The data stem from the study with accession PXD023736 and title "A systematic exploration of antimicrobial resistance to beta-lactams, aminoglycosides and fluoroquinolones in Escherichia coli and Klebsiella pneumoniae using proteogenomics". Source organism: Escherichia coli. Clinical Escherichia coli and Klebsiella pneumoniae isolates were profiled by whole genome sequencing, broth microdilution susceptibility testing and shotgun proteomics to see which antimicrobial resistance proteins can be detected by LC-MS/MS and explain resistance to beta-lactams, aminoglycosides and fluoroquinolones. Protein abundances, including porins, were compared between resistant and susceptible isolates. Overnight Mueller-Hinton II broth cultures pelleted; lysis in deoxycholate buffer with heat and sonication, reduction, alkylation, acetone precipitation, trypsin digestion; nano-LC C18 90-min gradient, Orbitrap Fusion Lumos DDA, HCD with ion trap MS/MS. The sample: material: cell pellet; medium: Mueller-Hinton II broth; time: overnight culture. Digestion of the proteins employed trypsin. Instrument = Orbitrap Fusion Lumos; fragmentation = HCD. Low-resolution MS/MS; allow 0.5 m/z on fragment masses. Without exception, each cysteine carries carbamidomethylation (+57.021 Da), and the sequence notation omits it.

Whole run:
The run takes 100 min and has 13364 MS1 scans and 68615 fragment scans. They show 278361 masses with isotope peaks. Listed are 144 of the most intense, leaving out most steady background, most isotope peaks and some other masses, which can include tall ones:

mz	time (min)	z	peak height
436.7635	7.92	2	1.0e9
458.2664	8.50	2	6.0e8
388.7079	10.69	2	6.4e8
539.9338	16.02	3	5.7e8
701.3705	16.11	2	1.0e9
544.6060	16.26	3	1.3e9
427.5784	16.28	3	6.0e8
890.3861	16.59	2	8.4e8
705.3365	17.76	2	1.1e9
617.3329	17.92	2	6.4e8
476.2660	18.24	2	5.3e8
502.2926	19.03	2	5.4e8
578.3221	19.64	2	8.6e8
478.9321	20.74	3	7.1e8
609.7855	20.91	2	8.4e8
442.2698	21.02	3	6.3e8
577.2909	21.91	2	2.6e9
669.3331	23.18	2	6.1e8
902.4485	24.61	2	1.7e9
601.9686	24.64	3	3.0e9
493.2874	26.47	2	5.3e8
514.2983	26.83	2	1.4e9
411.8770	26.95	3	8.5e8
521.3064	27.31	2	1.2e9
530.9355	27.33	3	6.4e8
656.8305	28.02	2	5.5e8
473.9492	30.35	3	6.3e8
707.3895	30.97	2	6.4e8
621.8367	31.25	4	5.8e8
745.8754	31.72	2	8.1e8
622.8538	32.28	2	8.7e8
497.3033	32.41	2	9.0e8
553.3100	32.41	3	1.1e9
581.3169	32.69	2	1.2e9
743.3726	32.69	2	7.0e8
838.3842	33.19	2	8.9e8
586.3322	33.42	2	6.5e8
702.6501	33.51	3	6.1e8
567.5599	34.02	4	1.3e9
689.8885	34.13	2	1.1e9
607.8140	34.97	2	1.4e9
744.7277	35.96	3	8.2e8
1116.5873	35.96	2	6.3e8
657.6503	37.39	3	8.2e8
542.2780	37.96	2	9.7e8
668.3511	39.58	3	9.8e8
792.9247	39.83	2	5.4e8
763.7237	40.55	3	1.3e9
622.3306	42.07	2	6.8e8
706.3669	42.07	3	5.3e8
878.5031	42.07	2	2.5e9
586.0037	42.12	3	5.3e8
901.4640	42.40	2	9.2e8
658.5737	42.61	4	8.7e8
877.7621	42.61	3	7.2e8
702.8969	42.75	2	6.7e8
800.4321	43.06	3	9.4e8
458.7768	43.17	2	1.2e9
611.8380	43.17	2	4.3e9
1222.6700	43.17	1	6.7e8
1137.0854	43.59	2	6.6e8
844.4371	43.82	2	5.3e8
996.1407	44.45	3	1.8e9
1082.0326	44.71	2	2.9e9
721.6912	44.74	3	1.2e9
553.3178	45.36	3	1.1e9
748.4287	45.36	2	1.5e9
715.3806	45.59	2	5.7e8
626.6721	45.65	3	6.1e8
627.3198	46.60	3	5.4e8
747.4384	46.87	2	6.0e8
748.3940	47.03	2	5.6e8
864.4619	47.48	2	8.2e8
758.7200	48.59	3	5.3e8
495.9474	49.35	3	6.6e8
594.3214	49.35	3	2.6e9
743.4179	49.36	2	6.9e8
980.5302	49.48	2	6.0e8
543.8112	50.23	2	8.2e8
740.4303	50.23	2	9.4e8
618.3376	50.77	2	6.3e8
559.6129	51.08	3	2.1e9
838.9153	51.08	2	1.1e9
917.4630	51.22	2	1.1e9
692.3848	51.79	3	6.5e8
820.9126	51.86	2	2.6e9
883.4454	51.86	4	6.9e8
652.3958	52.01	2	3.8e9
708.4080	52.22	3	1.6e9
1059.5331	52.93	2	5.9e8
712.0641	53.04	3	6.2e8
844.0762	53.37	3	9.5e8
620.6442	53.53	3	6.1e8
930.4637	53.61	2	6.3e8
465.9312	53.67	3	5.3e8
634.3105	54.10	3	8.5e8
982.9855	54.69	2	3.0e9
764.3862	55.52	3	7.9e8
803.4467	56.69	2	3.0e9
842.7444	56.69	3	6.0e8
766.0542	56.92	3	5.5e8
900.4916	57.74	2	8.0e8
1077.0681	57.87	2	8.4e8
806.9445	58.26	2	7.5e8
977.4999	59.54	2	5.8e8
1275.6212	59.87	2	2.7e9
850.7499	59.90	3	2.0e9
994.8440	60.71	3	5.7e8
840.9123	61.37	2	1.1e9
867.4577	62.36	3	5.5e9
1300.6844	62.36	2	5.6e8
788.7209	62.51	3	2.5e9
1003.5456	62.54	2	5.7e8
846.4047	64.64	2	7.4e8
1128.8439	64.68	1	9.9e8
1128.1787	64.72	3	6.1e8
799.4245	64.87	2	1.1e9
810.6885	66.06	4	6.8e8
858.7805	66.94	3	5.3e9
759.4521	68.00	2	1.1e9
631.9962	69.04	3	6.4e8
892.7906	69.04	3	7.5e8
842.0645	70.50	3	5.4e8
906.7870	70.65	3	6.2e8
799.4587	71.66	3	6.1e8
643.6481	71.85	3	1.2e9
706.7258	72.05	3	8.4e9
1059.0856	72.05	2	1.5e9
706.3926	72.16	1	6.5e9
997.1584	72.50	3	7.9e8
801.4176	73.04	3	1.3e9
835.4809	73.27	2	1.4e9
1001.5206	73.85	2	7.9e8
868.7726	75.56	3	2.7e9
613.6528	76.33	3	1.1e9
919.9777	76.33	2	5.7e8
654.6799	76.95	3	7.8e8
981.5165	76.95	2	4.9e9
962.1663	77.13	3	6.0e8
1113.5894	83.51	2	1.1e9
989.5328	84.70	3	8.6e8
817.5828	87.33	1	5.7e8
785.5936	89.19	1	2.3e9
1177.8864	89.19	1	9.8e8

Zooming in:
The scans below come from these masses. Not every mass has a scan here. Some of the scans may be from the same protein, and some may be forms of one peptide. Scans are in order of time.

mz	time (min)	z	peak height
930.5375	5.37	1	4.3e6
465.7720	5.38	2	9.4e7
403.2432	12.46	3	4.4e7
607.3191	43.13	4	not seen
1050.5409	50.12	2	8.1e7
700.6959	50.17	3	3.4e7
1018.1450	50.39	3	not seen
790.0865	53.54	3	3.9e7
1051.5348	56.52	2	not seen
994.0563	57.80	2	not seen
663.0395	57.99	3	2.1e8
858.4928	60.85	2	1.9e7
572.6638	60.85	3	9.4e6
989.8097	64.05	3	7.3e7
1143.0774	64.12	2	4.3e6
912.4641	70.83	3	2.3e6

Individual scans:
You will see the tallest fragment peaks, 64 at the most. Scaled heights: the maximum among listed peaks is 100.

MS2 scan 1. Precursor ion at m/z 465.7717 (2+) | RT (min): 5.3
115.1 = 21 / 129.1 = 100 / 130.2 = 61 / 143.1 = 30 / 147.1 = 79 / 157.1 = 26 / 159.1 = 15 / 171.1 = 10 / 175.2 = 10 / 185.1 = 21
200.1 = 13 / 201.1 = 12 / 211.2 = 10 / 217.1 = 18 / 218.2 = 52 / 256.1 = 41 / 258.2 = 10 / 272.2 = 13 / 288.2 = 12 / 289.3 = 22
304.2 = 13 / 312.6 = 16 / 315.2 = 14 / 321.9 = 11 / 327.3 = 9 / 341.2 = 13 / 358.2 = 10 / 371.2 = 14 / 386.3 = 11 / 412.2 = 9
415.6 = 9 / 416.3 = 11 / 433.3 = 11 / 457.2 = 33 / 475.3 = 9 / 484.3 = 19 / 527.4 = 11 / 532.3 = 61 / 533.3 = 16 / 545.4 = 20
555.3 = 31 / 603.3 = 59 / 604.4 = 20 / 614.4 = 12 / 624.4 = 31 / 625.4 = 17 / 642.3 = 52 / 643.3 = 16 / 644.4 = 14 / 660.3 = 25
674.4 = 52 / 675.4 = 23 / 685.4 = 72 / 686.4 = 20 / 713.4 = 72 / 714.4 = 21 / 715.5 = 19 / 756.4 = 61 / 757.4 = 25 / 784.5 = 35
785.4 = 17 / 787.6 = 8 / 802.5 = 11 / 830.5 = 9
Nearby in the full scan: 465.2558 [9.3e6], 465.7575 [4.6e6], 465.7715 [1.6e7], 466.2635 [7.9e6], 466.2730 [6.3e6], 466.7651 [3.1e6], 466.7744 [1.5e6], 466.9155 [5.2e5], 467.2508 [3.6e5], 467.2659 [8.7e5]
What each peak is: 147.1 (y1 +K), 218.2 (y2 +A), 289.3 (y3 +A), 371.2 (b3 +RDV), 484.3 (b4 +L), 555.3 (b5 +A), 642.3 (b6 +S), 713.4 (b7 +A), 784.5 (b8 +A), 200.1 (y2-H2O), 358.2 (y4-H2O), 624.4 (b6-H2O), 527.4 (a5), 129.1 (a1 or y1-H2O), 272.2 (b2 or y3-NH3), 457.2 (precursor-H2O^2), 643.3 (b6 iso1), 714.4 (b7 iso1), 785.4 (b8 iso1)
Candidate: RDVLASAAK (99%)

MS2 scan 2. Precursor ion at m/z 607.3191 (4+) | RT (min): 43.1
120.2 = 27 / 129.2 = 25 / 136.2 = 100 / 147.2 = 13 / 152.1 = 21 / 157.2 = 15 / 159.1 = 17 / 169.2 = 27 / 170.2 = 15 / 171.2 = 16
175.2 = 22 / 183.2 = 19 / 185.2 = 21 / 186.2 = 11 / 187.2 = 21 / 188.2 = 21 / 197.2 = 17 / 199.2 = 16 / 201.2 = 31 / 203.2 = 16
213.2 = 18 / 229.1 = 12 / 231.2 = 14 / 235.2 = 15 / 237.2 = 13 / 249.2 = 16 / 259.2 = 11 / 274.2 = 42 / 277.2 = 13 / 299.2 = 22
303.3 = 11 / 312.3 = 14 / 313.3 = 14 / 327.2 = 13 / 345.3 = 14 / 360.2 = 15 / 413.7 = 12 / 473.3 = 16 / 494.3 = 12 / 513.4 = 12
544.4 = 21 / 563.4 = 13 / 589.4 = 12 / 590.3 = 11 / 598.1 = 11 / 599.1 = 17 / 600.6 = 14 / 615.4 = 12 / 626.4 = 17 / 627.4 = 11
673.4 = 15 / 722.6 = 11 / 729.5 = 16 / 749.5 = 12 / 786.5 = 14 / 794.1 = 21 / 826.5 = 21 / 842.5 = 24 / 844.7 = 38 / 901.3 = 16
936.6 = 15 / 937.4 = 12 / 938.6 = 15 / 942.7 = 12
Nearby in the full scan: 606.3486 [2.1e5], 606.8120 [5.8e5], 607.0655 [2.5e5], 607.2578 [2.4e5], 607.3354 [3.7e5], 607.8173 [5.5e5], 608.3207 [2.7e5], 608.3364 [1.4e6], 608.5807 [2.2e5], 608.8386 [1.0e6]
What each peak is: 175.2 (y1 +R), 303.3 (y2 +K), 544.4 (y4 +QL), 673.4 (y5 +E), 786.5 (y6 +L), 942.7 (y8 +GV), 600.6 (y10^2 +KE), 729.5 (y12^2 +EE), 794.1 (y13^2 +E), 844.7 (y14^2 +T), 901.3 (y15^2 +L), 936.6 (y16^2 +A), 229.1 (b2 +EV), 626.4 (b5 +YYA), 157.2 (y1-H2O), 201.2 (a2), 136.2 (Imm-Y)
Candidate: EVYYALTEEEKEGVLEQLKR (99%)

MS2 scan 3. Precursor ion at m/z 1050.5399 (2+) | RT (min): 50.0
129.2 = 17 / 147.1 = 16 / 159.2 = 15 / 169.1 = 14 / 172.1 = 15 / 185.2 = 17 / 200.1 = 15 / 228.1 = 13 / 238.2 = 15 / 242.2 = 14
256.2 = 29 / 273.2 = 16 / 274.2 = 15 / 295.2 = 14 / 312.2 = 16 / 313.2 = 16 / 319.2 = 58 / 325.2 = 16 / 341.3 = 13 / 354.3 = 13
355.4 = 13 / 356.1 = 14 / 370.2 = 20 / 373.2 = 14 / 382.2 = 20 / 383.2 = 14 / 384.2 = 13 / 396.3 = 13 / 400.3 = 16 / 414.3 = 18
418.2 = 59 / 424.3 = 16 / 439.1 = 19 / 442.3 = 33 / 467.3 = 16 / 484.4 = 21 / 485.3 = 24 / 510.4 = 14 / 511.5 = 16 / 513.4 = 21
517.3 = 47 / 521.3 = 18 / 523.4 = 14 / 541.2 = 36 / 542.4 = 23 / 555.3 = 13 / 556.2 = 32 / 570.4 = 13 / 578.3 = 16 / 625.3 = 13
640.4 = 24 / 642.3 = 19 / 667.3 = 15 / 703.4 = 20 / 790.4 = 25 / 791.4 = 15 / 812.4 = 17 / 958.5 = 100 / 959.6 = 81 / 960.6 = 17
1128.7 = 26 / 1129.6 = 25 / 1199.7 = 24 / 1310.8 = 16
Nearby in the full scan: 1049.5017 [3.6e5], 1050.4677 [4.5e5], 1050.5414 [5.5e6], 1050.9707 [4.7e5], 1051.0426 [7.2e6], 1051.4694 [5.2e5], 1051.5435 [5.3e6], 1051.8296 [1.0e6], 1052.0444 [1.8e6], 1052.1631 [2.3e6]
What each peak is: 147.1 (y1 +K), 319.2 (y3 +GD), 418.2 (y4 +V), 517.3 (y5 +V), 703.4 (y6 +W), 790.4 (y7 +S), 958.5 (y9 +PA), 1128.7 (y11 +GL), 1199.7 (y12 +A), 172.1 (b2 +GN), 273.2 (b3 +T), 129.2 (y1-H2O), 400.3 (y4-H2O), 256.2 (b3-NH3), 356.1 (b4-H2O), 485.3 (b6-NH3), 555.3 (b7-H2O), 556.2 (b7-NH3), 642.3 (b8-H2O), 159.2 (Imm-W), 791.4 (y7 iso1)
Candidate: GNTTGAASIQAGLPASWVVGDK (99%)

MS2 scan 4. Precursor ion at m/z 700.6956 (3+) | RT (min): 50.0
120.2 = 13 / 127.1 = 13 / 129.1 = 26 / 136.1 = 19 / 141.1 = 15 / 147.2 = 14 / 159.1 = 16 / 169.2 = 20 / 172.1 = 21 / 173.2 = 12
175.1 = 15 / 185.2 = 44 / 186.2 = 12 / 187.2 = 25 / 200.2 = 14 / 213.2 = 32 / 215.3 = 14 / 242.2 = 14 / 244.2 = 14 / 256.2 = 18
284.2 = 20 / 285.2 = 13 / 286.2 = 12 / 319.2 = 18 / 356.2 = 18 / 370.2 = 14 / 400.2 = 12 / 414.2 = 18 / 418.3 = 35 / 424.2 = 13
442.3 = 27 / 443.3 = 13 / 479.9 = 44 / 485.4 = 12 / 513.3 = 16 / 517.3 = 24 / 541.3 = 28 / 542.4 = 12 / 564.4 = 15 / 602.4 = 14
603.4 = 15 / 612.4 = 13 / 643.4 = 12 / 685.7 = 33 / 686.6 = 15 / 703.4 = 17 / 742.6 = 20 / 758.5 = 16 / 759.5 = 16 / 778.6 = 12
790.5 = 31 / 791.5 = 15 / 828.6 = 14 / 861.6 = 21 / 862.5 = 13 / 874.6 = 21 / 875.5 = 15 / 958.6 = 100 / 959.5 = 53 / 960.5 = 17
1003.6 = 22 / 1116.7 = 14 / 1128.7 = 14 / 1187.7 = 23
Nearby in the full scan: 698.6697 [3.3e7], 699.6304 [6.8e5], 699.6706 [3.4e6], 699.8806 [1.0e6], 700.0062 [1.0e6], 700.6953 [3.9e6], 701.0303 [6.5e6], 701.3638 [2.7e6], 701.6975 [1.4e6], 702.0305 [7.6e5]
Same neutral mass as scan 3, in a different charge state and at about the same time. The peaks in common include scan 3's y1, y3, y4, y5, y6, y7, y9 and y11.
What each peak is: 147.2 (y1 +K), 319.2 (y3 +GD), 418.3 (y4 +V), 517.3 (y5 +V), 703.4 (y6 +W), 790.5 (y7 +S), 861.6 (y8 +A), 958.6 (y9 +P), 479.9 (y9^2), 1128.7 (y11 +GL), 172.1 (b2 +GN), 129.1 (y1-H2O), 244.2 (y2-H2O), 400.2 (y4-H2O), 256.2 (b3-NH3), 356.2 (b4-H2O), 414.2 (b5-NH3), 643.4 (b8-NH3), 159.1 (Imm-W), 791.5 (y7 iso1), 862.5 (y8 iso1), 959.5 (y9 iso1)
Candidate: GNTTGAASIQAGLPASWVVGDK (90%)

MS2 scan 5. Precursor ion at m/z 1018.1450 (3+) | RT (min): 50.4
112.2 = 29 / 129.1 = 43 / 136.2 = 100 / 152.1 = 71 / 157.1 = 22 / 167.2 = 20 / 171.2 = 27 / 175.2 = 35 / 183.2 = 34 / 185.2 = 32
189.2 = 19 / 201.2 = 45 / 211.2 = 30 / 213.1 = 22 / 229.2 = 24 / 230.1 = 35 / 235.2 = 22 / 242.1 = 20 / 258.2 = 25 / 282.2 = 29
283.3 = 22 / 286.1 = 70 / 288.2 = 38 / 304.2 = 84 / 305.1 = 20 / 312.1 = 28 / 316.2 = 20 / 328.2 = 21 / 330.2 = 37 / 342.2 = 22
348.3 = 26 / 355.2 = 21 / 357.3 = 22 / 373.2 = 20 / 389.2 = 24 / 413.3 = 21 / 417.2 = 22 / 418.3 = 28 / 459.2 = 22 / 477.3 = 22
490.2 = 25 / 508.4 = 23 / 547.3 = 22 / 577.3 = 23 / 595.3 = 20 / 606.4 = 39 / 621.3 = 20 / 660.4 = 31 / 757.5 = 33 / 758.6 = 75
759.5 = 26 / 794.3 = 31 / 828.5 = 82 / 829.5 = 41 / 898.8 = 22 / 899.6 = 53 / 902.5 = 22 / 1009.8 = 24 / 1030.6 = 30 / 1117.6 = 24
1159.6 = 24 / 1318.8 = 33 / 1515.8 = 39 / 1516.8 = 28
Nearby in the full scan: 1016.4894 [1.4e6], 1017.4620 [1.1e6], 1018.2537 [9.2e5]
What each peak is: 175.2 (y1 +R), 288.2 (y2 +L), 660.4 (y5 +NEE), 757.5 (y6 +P), 828.5 (y7 +A), 1030.6 (y9 +SD), 1159.6 (y10 +E), 1515.8 (y13 +PMK), 758.6 (y13^2), 794.3 (y14^2 +A), 189.2 (b2 +TS), 304.2 (b3 +D), 157.1 (y1-H2O), 171.2 (b2-H2O), 286.1 (b3-H2O), 389.2 (a4 or b8^2), 417.2 (b4 or y3), 136.2 (Imm-Y), 829.5 (y7 iso1), 1516.8 (y13 iso1)
Candidate: TSDISSGEYAIMPLAPMKESDAPNEELR as its M+1 isotope (30%)

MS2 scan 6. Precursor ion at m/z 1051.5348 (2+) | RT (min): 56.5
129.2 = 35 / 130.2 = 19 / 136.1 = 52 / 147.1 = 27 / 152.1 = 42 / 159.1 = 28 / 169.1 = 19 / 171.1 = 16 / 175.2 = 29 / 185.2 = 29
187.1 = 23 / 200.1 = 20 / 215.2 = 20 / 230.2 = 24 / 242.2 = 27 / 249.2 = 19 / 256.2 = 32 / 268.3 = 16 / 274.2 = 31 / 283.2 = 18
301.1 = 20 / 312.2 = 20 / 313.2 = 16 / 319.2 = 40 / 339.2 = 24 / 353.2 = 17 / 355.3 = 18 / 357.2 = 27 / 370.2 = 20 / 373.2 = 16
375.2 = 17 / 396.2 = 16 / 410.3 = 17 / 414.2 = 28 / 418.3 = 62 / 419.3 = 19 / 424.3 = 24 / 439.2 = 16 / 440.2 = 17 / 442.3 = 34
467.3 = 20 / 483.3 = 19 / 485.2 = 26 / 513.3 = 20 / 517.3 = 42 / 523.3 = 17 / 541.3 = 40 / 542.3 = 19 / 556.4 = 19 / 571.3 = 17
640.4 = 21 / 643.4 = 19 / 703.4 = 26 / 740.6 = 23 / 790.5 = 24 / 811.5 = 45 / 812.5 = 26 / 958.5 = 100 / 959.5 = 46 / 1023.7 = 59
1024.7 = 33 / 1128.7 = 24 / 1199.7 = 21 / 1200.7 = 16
What each peak is: 147.1 (y1 +K), 319.2 (y3 +GD), 418.3 (y4 +V), 517.3 (y5 +V), 703.4 (y6 +W), 790.5 (y7 +S), 958.5 (y9 +PA), 1128.7 (y11 +GL), 1199.7 (y12 +A), 274.2 (b3 +GN[+0.9840]T), 375.2 (b4 +T), 129.2 (y1-H2O), 256.2 (b3-H2O), 357.2 (b4-H2O), 414.2 (b5-H2O), 485.2 (b6-H2O), 643.4 (b8-H2O), 159.1 (Imm-W), 419.3 (y4 iso1), 959.5 (y9 iso1), 1200.7 (y12 iso1)
Candidate: GN[+0.9840]TTGAASIQAGLPASWVVGDK as its M+1 isotope (90%)

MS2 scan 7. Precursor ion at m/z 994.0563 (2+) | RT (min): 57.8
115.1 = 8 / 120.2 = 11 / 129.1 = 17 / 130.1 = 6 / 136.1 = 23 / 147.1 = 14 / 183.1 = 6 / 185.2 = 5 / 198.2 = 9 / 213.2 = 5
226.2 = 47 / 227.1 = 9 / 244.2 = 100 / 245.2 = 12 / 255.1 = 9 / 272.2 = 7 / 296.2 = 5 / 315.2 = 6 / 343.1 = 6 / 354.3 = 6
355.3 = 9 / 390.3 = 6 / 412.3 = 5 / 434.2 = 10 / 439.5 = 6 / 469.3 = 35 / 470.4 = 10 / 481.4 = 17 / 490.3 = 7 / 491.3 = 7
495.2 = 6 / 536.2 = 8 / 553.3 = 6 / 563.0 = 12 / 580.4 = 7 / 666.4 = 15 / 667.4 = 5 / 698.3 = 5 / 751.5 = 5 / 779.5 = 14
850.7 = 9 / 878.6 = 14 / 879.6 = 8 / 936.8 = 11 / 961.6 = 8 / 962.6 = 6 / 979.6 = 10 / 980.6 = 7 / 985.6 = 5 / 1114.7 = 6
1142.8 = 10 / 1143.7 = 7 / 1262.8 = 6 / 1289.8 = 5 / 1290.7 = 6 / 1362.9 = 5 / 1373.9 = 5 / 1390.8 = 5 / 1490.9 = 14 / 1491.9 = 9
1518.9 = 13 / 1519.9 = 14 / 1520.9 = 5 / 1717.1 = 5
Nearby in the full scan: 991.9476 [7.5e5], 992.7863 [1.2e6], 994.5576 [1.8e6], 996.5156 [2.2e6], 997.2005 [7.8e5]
What each peak is: 147.1 (y1 +K), 469.3 (y4 +PQP), 698.3 (y6 +TQ), 936.8 (y16^2), 272.2 (b2 +DR), 343.1 (b3 +A), 553.3 (b5 +PL), 666.4 (b6 +I), 779.5 (b7 +L), 878.6 (b8 +V), 979.6 (b9 +T), 490.3 (b9^2), 1142.8 (b10 +Y), 1289.8 (b11 +F), 1390.8 (b12 +T), 1518.9 (b13 +Q), 129.1 (y1-H2O), 226.2 (y2-H2O), 354.3 (y3-H2O), 355.3 (y3-NH3), 580.4 (y5-NH3), 255.1 (b2-NH3), 536.2 (b5-NH3), 961.6 (b9-H2O), 481.4 (b9-H2O^2), 563.0 (b10-H2O^2), 1373.9 (b12-NH3), 315.2 (a3), 412.3 (a4), 751.5 (a7), 1114.7 (a10), 1490.9 (a13), 244.2 (y2 or a2), 120.2 (Imm-F), 136.1 (Imm-Y), 470.4 (y4 iso1), 667.4 (b6 iso1), 879.6 (b8 iso1), 980.6 (b9 iso1), 1143.7 (b10 iso1), 1519.9 (b13 iso1)
Candidate: DRAPLILVTYFTQPQPK (99%)

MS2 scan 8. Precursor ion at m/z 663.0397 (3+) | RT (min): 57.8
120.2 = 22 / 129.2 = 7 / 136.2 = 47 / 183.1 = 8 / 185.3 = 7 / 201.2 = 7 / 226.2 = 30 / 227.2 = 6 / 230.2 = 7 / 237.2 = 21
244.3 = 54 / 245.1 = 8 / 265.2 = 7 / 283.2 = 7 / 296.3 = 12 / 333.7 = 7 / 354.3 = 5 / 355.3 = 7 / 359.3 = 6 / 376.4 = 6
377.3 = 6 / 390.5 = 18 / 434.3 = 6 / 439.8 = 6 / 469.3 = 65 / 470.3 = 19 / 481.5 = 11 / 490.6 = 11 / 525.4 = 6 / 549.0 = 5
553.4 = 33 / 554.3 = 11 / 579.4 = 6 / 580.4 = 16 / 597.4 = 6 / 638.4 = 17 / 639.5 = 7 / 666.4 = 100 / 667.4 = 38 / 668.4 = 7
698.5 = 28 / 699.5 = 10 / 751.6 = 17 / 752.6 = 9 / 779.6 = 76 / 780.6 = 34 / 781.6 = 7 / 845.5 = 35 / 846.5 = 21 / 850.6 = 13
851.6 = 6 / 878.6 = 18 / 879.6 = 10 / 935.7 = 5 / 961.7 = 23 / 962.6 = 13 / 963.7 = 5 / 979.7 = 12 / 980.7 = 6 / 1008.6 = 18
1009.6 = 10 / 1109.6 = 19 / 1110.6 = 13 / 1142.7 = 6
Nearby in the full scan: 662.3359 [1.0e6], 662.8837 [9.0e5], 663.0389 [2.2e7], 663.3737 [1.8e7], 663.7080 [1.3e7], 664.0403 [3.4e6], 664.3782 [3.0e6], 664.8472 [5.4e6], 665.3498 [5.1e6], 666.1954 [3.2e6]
Same neutral mass as scan 7, at another charge and at about the same time. Shared peaks include that scan's b6, b7, b8, b9, b9^2, b10, y4 and y6.
What each peak is: 244.3 (y2 +PK), 469.3 (y4 +PQ), 597.4 (y5 +Q), 698.5 (y6 +T), 845.5 (y7 +F), 1008.6 (y8 +Y), 1109.6 (y9 +T), 553.4 (b5), 666.4 (b6 +I), 333.7 (b6^2), 779.6 (b7 +L), 390.5 (b7^2), 878.6 (b8 +V), 439.8 (b8^2), 979.7 (b9 +T), 490.6 (b9^2), 1142.7 (b10 +Y), 129.2 (y1-H2O), 226.2 (y2-H2O), 354.3 (y3-H2O), 355.3 (y3-NH3), 579.4 (y5-H2O), 580.4 (y5-NH3), 961.7 (b9-H2O), 481.5 (b9-H2O^2), 525.4 (a5), 638.4 (a6), 751.6 (a7 or b13-NH3^2), 120.2 (Imm-F), 136.2 (Imm-Y), 470.3 (y4 iso1), 554.3 (b5 iso1), 667.4 (b6 iso1), 699.5 (y6 iso1), 780.6 (b7 iso1), 846.5 (y7 iso1), 879.6 (b8 iso1), 962.6 (b9-H2O iso1), 980.7 (b9 iso1), 1009.6 (y8 iso1), 1110.6 (y9 iso1)
Candidate: DRAPLILVTYFTQPQPK (99%)

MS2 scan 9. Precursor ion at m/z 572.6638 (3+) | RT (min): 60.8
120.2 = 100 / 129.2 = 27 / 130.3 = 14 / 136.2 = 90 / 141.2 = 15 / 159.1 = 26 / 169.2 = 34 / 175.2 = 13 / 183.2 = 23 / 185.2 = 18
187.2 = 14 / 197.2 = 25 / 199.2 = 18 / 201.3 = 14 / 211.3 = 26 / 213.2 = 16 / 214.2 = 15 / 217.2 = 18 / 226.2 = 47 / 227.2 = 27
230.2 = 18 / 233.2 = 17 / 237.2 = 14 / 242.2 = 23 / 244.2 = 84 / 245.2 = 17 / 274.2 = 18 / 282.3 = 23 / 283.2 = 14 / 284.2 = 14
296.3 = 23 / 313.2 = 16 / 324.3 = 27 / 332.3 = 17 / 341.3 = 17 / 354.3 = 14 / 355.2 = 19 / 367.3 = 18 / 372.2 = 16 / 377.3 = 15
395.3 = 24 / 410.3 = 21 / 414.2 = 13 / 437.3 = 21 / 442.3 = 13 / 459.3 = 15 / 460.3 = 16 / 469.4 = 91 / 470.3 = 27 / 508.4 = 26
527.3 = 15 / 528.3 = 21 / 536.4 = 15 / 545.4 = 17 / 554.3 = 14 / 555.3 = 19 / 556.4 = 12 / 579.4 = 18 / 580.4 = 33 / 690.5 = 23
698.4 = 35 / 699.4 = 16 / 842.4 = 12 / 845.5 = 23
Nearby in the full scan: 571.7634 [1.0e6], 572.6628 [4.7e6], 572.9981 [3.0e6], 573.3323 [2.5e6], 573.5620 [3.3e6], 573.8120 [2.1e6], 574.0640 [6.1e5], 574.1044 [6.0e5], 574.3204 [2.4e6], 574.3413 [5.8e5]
Compared with scan 8, the neutral mass is about 271.13 Da lighter. Recurring here: scan 8's y2, y4, y6 and y7. Shifted by that mass: that scan's b5 to 282.3 (b3 here), b6 to 395.3 (b4 here), b7 to 508.4 (b5 here).
What each peak is: 244.2 (y2 +PK), 372.2 (y3 +Q), 469.4 (y4 +P), 698.4 (y6 +TQ), 845.5 (y7 +F), 555.3 (y9^2 +TY), 169.2 (b2 +AP), 282.3 (b3 +L), 395.3 (b4 +I), 508.4 (b5 +L), 129.2 (y1-H2O), 226.2 (y2-H2O), 354.3 (y3-H2O), 580.4 (y5-NH3), 377.3 (b4-H2O), 690.5 (b7-H2O), 141.2 (a2), 367.3 (a4), 355.2 (y3-NH3 or b7^2), 120.2 (Imm-F), 136.2 (Imm-Y), 470.3 (y4 iso1), 699.4 (y6 iso1)
Candidate: APLILVTYFTQPQPK (99%)

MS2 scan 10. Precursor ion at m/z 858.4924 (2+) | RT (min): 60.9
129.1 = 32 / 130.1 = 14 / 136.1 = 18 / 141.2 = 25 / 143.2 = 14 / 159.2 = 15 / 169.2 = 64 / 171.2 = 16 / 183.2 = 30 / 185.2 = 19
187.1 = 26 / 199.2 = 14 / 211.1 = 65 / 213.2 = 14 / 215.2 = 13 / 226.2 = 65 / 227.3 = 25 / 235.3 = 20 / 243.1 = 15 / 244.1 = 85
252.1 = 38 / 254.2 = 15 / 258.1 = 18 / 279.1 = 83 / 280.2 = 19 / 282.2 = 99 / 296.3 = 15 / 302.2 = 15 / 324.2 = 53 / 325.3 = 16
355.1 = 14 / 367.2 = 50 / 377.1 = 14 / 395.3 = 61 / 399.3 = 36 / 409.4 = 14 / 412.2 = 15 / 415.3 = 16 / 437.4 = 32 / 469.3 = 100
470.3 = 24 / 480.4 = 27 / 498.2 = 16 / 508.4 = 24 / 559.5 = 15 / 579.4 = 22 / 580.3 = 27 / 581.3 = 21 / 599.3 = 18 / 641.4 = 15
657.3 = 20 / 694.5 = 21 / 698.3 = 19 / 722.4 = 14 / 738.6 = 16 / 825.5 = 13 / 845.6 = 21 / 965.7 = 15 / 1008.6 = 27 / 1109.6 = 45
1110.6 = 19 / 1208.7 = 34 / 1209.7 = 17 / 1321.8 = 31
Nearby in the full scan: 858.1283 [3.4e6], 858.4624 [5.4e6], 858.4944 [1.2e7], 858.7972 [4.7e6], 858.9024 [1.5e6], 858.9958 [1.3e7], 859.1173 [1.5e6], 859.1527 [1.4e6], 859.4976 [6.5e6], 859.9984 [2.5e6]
Same neutral mass as scan 9, in a different charge state and at about the same time. Recurring here: scan 9's b2, b3, b4, b5, y2, y4, y6 and y7.
What each peak is: 244.1 (y2 +PK), 469.3 (y4 +PQ), 698.3 (y6 +TQ), 845.6 (y7 +F), 1008.6 (y8 +Y), 1109.6 (y9 +T), 1208.7 (y10 +V), 1321.8 (y11 +L), 169.2 (b2 +AP), 282.2 (b3 +L), 395.3 (b4 +I), 508.4 (b5 +L), 129.1 (y1-H2O), 226.2 (y2-H2O), 580.3 (y5-NH3), 141.2 (a2), 254.2 (a3), 480.4 (a5), 579.4 (a6 or y5-H2O), 136.1 (Imm-Y), 470.3 (y4 iso1), 1110.6 (y9 iso1), 1209.7 (y10 iso1)
Candidate: APLILVTYFTQPQPK (99%)

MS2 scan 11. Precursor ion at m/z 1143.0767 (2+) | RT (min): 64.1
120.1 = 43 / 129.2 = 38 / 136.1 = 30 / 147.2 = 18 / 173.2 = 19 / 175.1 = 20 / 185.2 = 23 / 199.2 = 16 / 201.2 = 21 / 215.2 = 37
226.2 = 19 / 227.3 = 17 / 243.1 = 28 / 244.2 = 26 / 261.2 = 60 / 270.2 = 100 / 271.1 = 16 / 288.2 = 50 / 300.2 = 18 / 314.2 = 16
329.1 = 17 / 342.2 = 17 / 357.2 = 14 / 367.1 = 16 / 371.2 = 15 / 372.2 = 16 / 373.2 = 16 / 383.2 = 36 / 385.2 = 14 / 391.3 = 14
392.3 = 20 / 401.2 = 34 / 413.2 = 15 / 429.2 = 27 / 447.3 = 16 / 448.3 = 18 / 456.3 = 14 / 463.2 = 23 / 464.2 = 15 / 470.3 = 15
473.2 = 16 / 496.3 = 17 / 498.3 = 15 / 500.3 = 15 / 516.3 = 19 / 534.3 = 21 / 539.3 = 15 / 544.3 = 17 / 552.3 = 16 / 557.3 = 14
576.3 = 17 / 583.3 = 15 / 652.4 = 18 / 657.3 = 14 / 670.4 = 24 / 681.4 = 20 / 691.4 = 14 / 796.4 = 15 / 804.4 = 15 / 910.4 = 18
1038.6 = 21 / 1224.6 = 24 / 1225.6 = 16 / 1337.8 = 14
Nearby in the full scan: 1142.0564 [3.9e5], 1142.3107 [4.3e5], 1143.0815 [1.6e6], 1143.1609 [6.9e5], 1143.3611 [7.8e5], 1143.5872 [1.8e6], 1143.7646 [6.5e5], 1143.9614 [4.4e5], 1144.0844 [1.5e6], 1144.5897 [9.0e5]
What each peak is: 261.2 (y2 +NK), 392.3 (y3 +M), 463.2 (y4 +A), 534.3 (y5 +A), 681.4 (y6 +F), 796.4 (y7 +D), 910.4 (y8 +N), 1038.6 (y9 +K), 1224.6 (y11 +AD), 1337.8 (y12 +L), 175.1 (b2 +SS), 288.2 (b3 +I), 401.2 (b4 +L), 516.3 (b5 +D), 129.2 (y1-H2O), 243.1 (y2-H2O), 270.2 (b3-H2O), 383.2 (b4-H2O), 498.3 (b5-H2O), 670.4 (b7-H2O), 373.2 (a4), 147.2 (y1 or a2), 120.1 (Imm-F), 1225.6 (y11 iso1)
Candidate: SSILDATIFLADKNDFAAMNK (99%)

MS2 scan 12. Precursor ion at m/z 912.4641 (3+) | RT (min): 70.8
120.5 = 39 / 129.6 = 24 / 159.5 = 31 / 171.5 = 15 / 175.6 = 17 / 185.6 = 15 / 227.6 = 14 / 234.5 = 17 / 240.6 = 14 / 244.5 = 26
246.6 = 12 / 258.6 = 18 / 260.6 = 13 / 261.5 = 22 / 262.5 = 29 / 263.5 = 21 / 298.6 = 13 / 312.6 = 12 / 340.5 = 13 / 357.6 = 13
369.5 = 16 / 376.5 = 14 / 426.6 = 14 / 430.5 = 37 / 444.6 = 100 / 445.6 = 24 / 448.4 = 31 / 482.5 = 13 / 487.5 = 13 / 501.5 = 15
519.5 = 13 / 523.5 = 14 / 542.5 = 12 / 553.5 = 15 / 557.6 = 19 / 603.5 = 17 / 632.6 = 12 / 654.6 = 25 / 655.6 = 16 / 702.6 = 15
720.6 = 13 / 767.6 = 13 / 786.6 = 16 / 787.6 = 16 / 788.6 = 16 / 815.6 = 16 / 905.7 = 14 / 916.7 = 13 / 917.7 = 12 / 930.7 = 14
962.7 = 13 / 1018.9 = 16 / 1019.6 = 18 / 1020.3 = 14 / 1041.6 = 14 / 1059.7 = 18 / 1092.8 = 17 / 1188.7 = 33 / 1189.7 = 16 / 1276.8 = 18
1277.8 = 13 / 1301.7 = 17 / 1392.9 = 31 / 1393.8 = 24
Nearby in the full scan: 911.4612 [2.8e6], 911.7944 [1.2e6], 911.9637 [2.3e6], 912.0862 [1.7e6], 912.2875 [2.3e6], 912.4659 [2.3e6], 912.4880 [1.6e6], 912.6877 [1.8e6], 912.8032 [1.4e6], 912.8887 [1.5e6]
What each peak is: none made
Candidate: not identified

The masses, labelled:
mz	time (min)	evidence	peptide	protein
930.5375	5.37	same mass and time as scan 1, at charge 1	RDVLASAAK	blaCTX-M-15
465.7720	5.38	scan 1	RDVLASAAK	blaCTX-M-15
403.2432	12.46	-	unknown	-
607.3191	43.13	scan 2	EVYYALTEEEKEGVLEQLKR	parE
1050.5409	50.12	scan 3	GNTTGAASIQAGLPASWVVGDK	blaCTX-M-15
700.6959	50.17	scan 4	GNTTGAASIQAGLPASWVVGDK	blaCTX-M-15
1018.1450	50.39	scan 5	TSDISSGEYAIMPLAPMKESDAPNEELR as its M+1 isotope (only a guess)	ycjY, if the peptide is right
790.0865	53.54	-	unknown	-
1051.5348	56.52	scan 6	GN[+0.9840]TTGAASIQAGLPASWVVGDK as its M+1 isotope	blaCTX-M-15
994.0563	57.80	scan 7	DRAPLILVTYFTQPQPK	blaCTX-M-15
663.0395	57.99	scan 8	DRAPLILVTYFTQPQPK	blaCTX-M-15
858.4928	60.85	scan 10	APLILVTYFTQPQPK	blaCTX-M-15
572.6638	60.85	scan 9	APLILVTYFTQPQPK	blaCTX-M-15
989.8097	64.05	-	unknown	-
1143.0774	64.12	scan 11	SSILDATIFLADKNDFAAMNK	yoaB
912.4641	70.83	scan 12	unknown	-

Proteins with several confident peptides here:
- Scans 1, 3, 4, 6, 7, 8, 9 and 10: 4 peptides of Beta-lactamase (blaCTX-M-15, A0A348AW30). These scans cover residues 216-237, 256-272 and 277-285 of its 291 residues.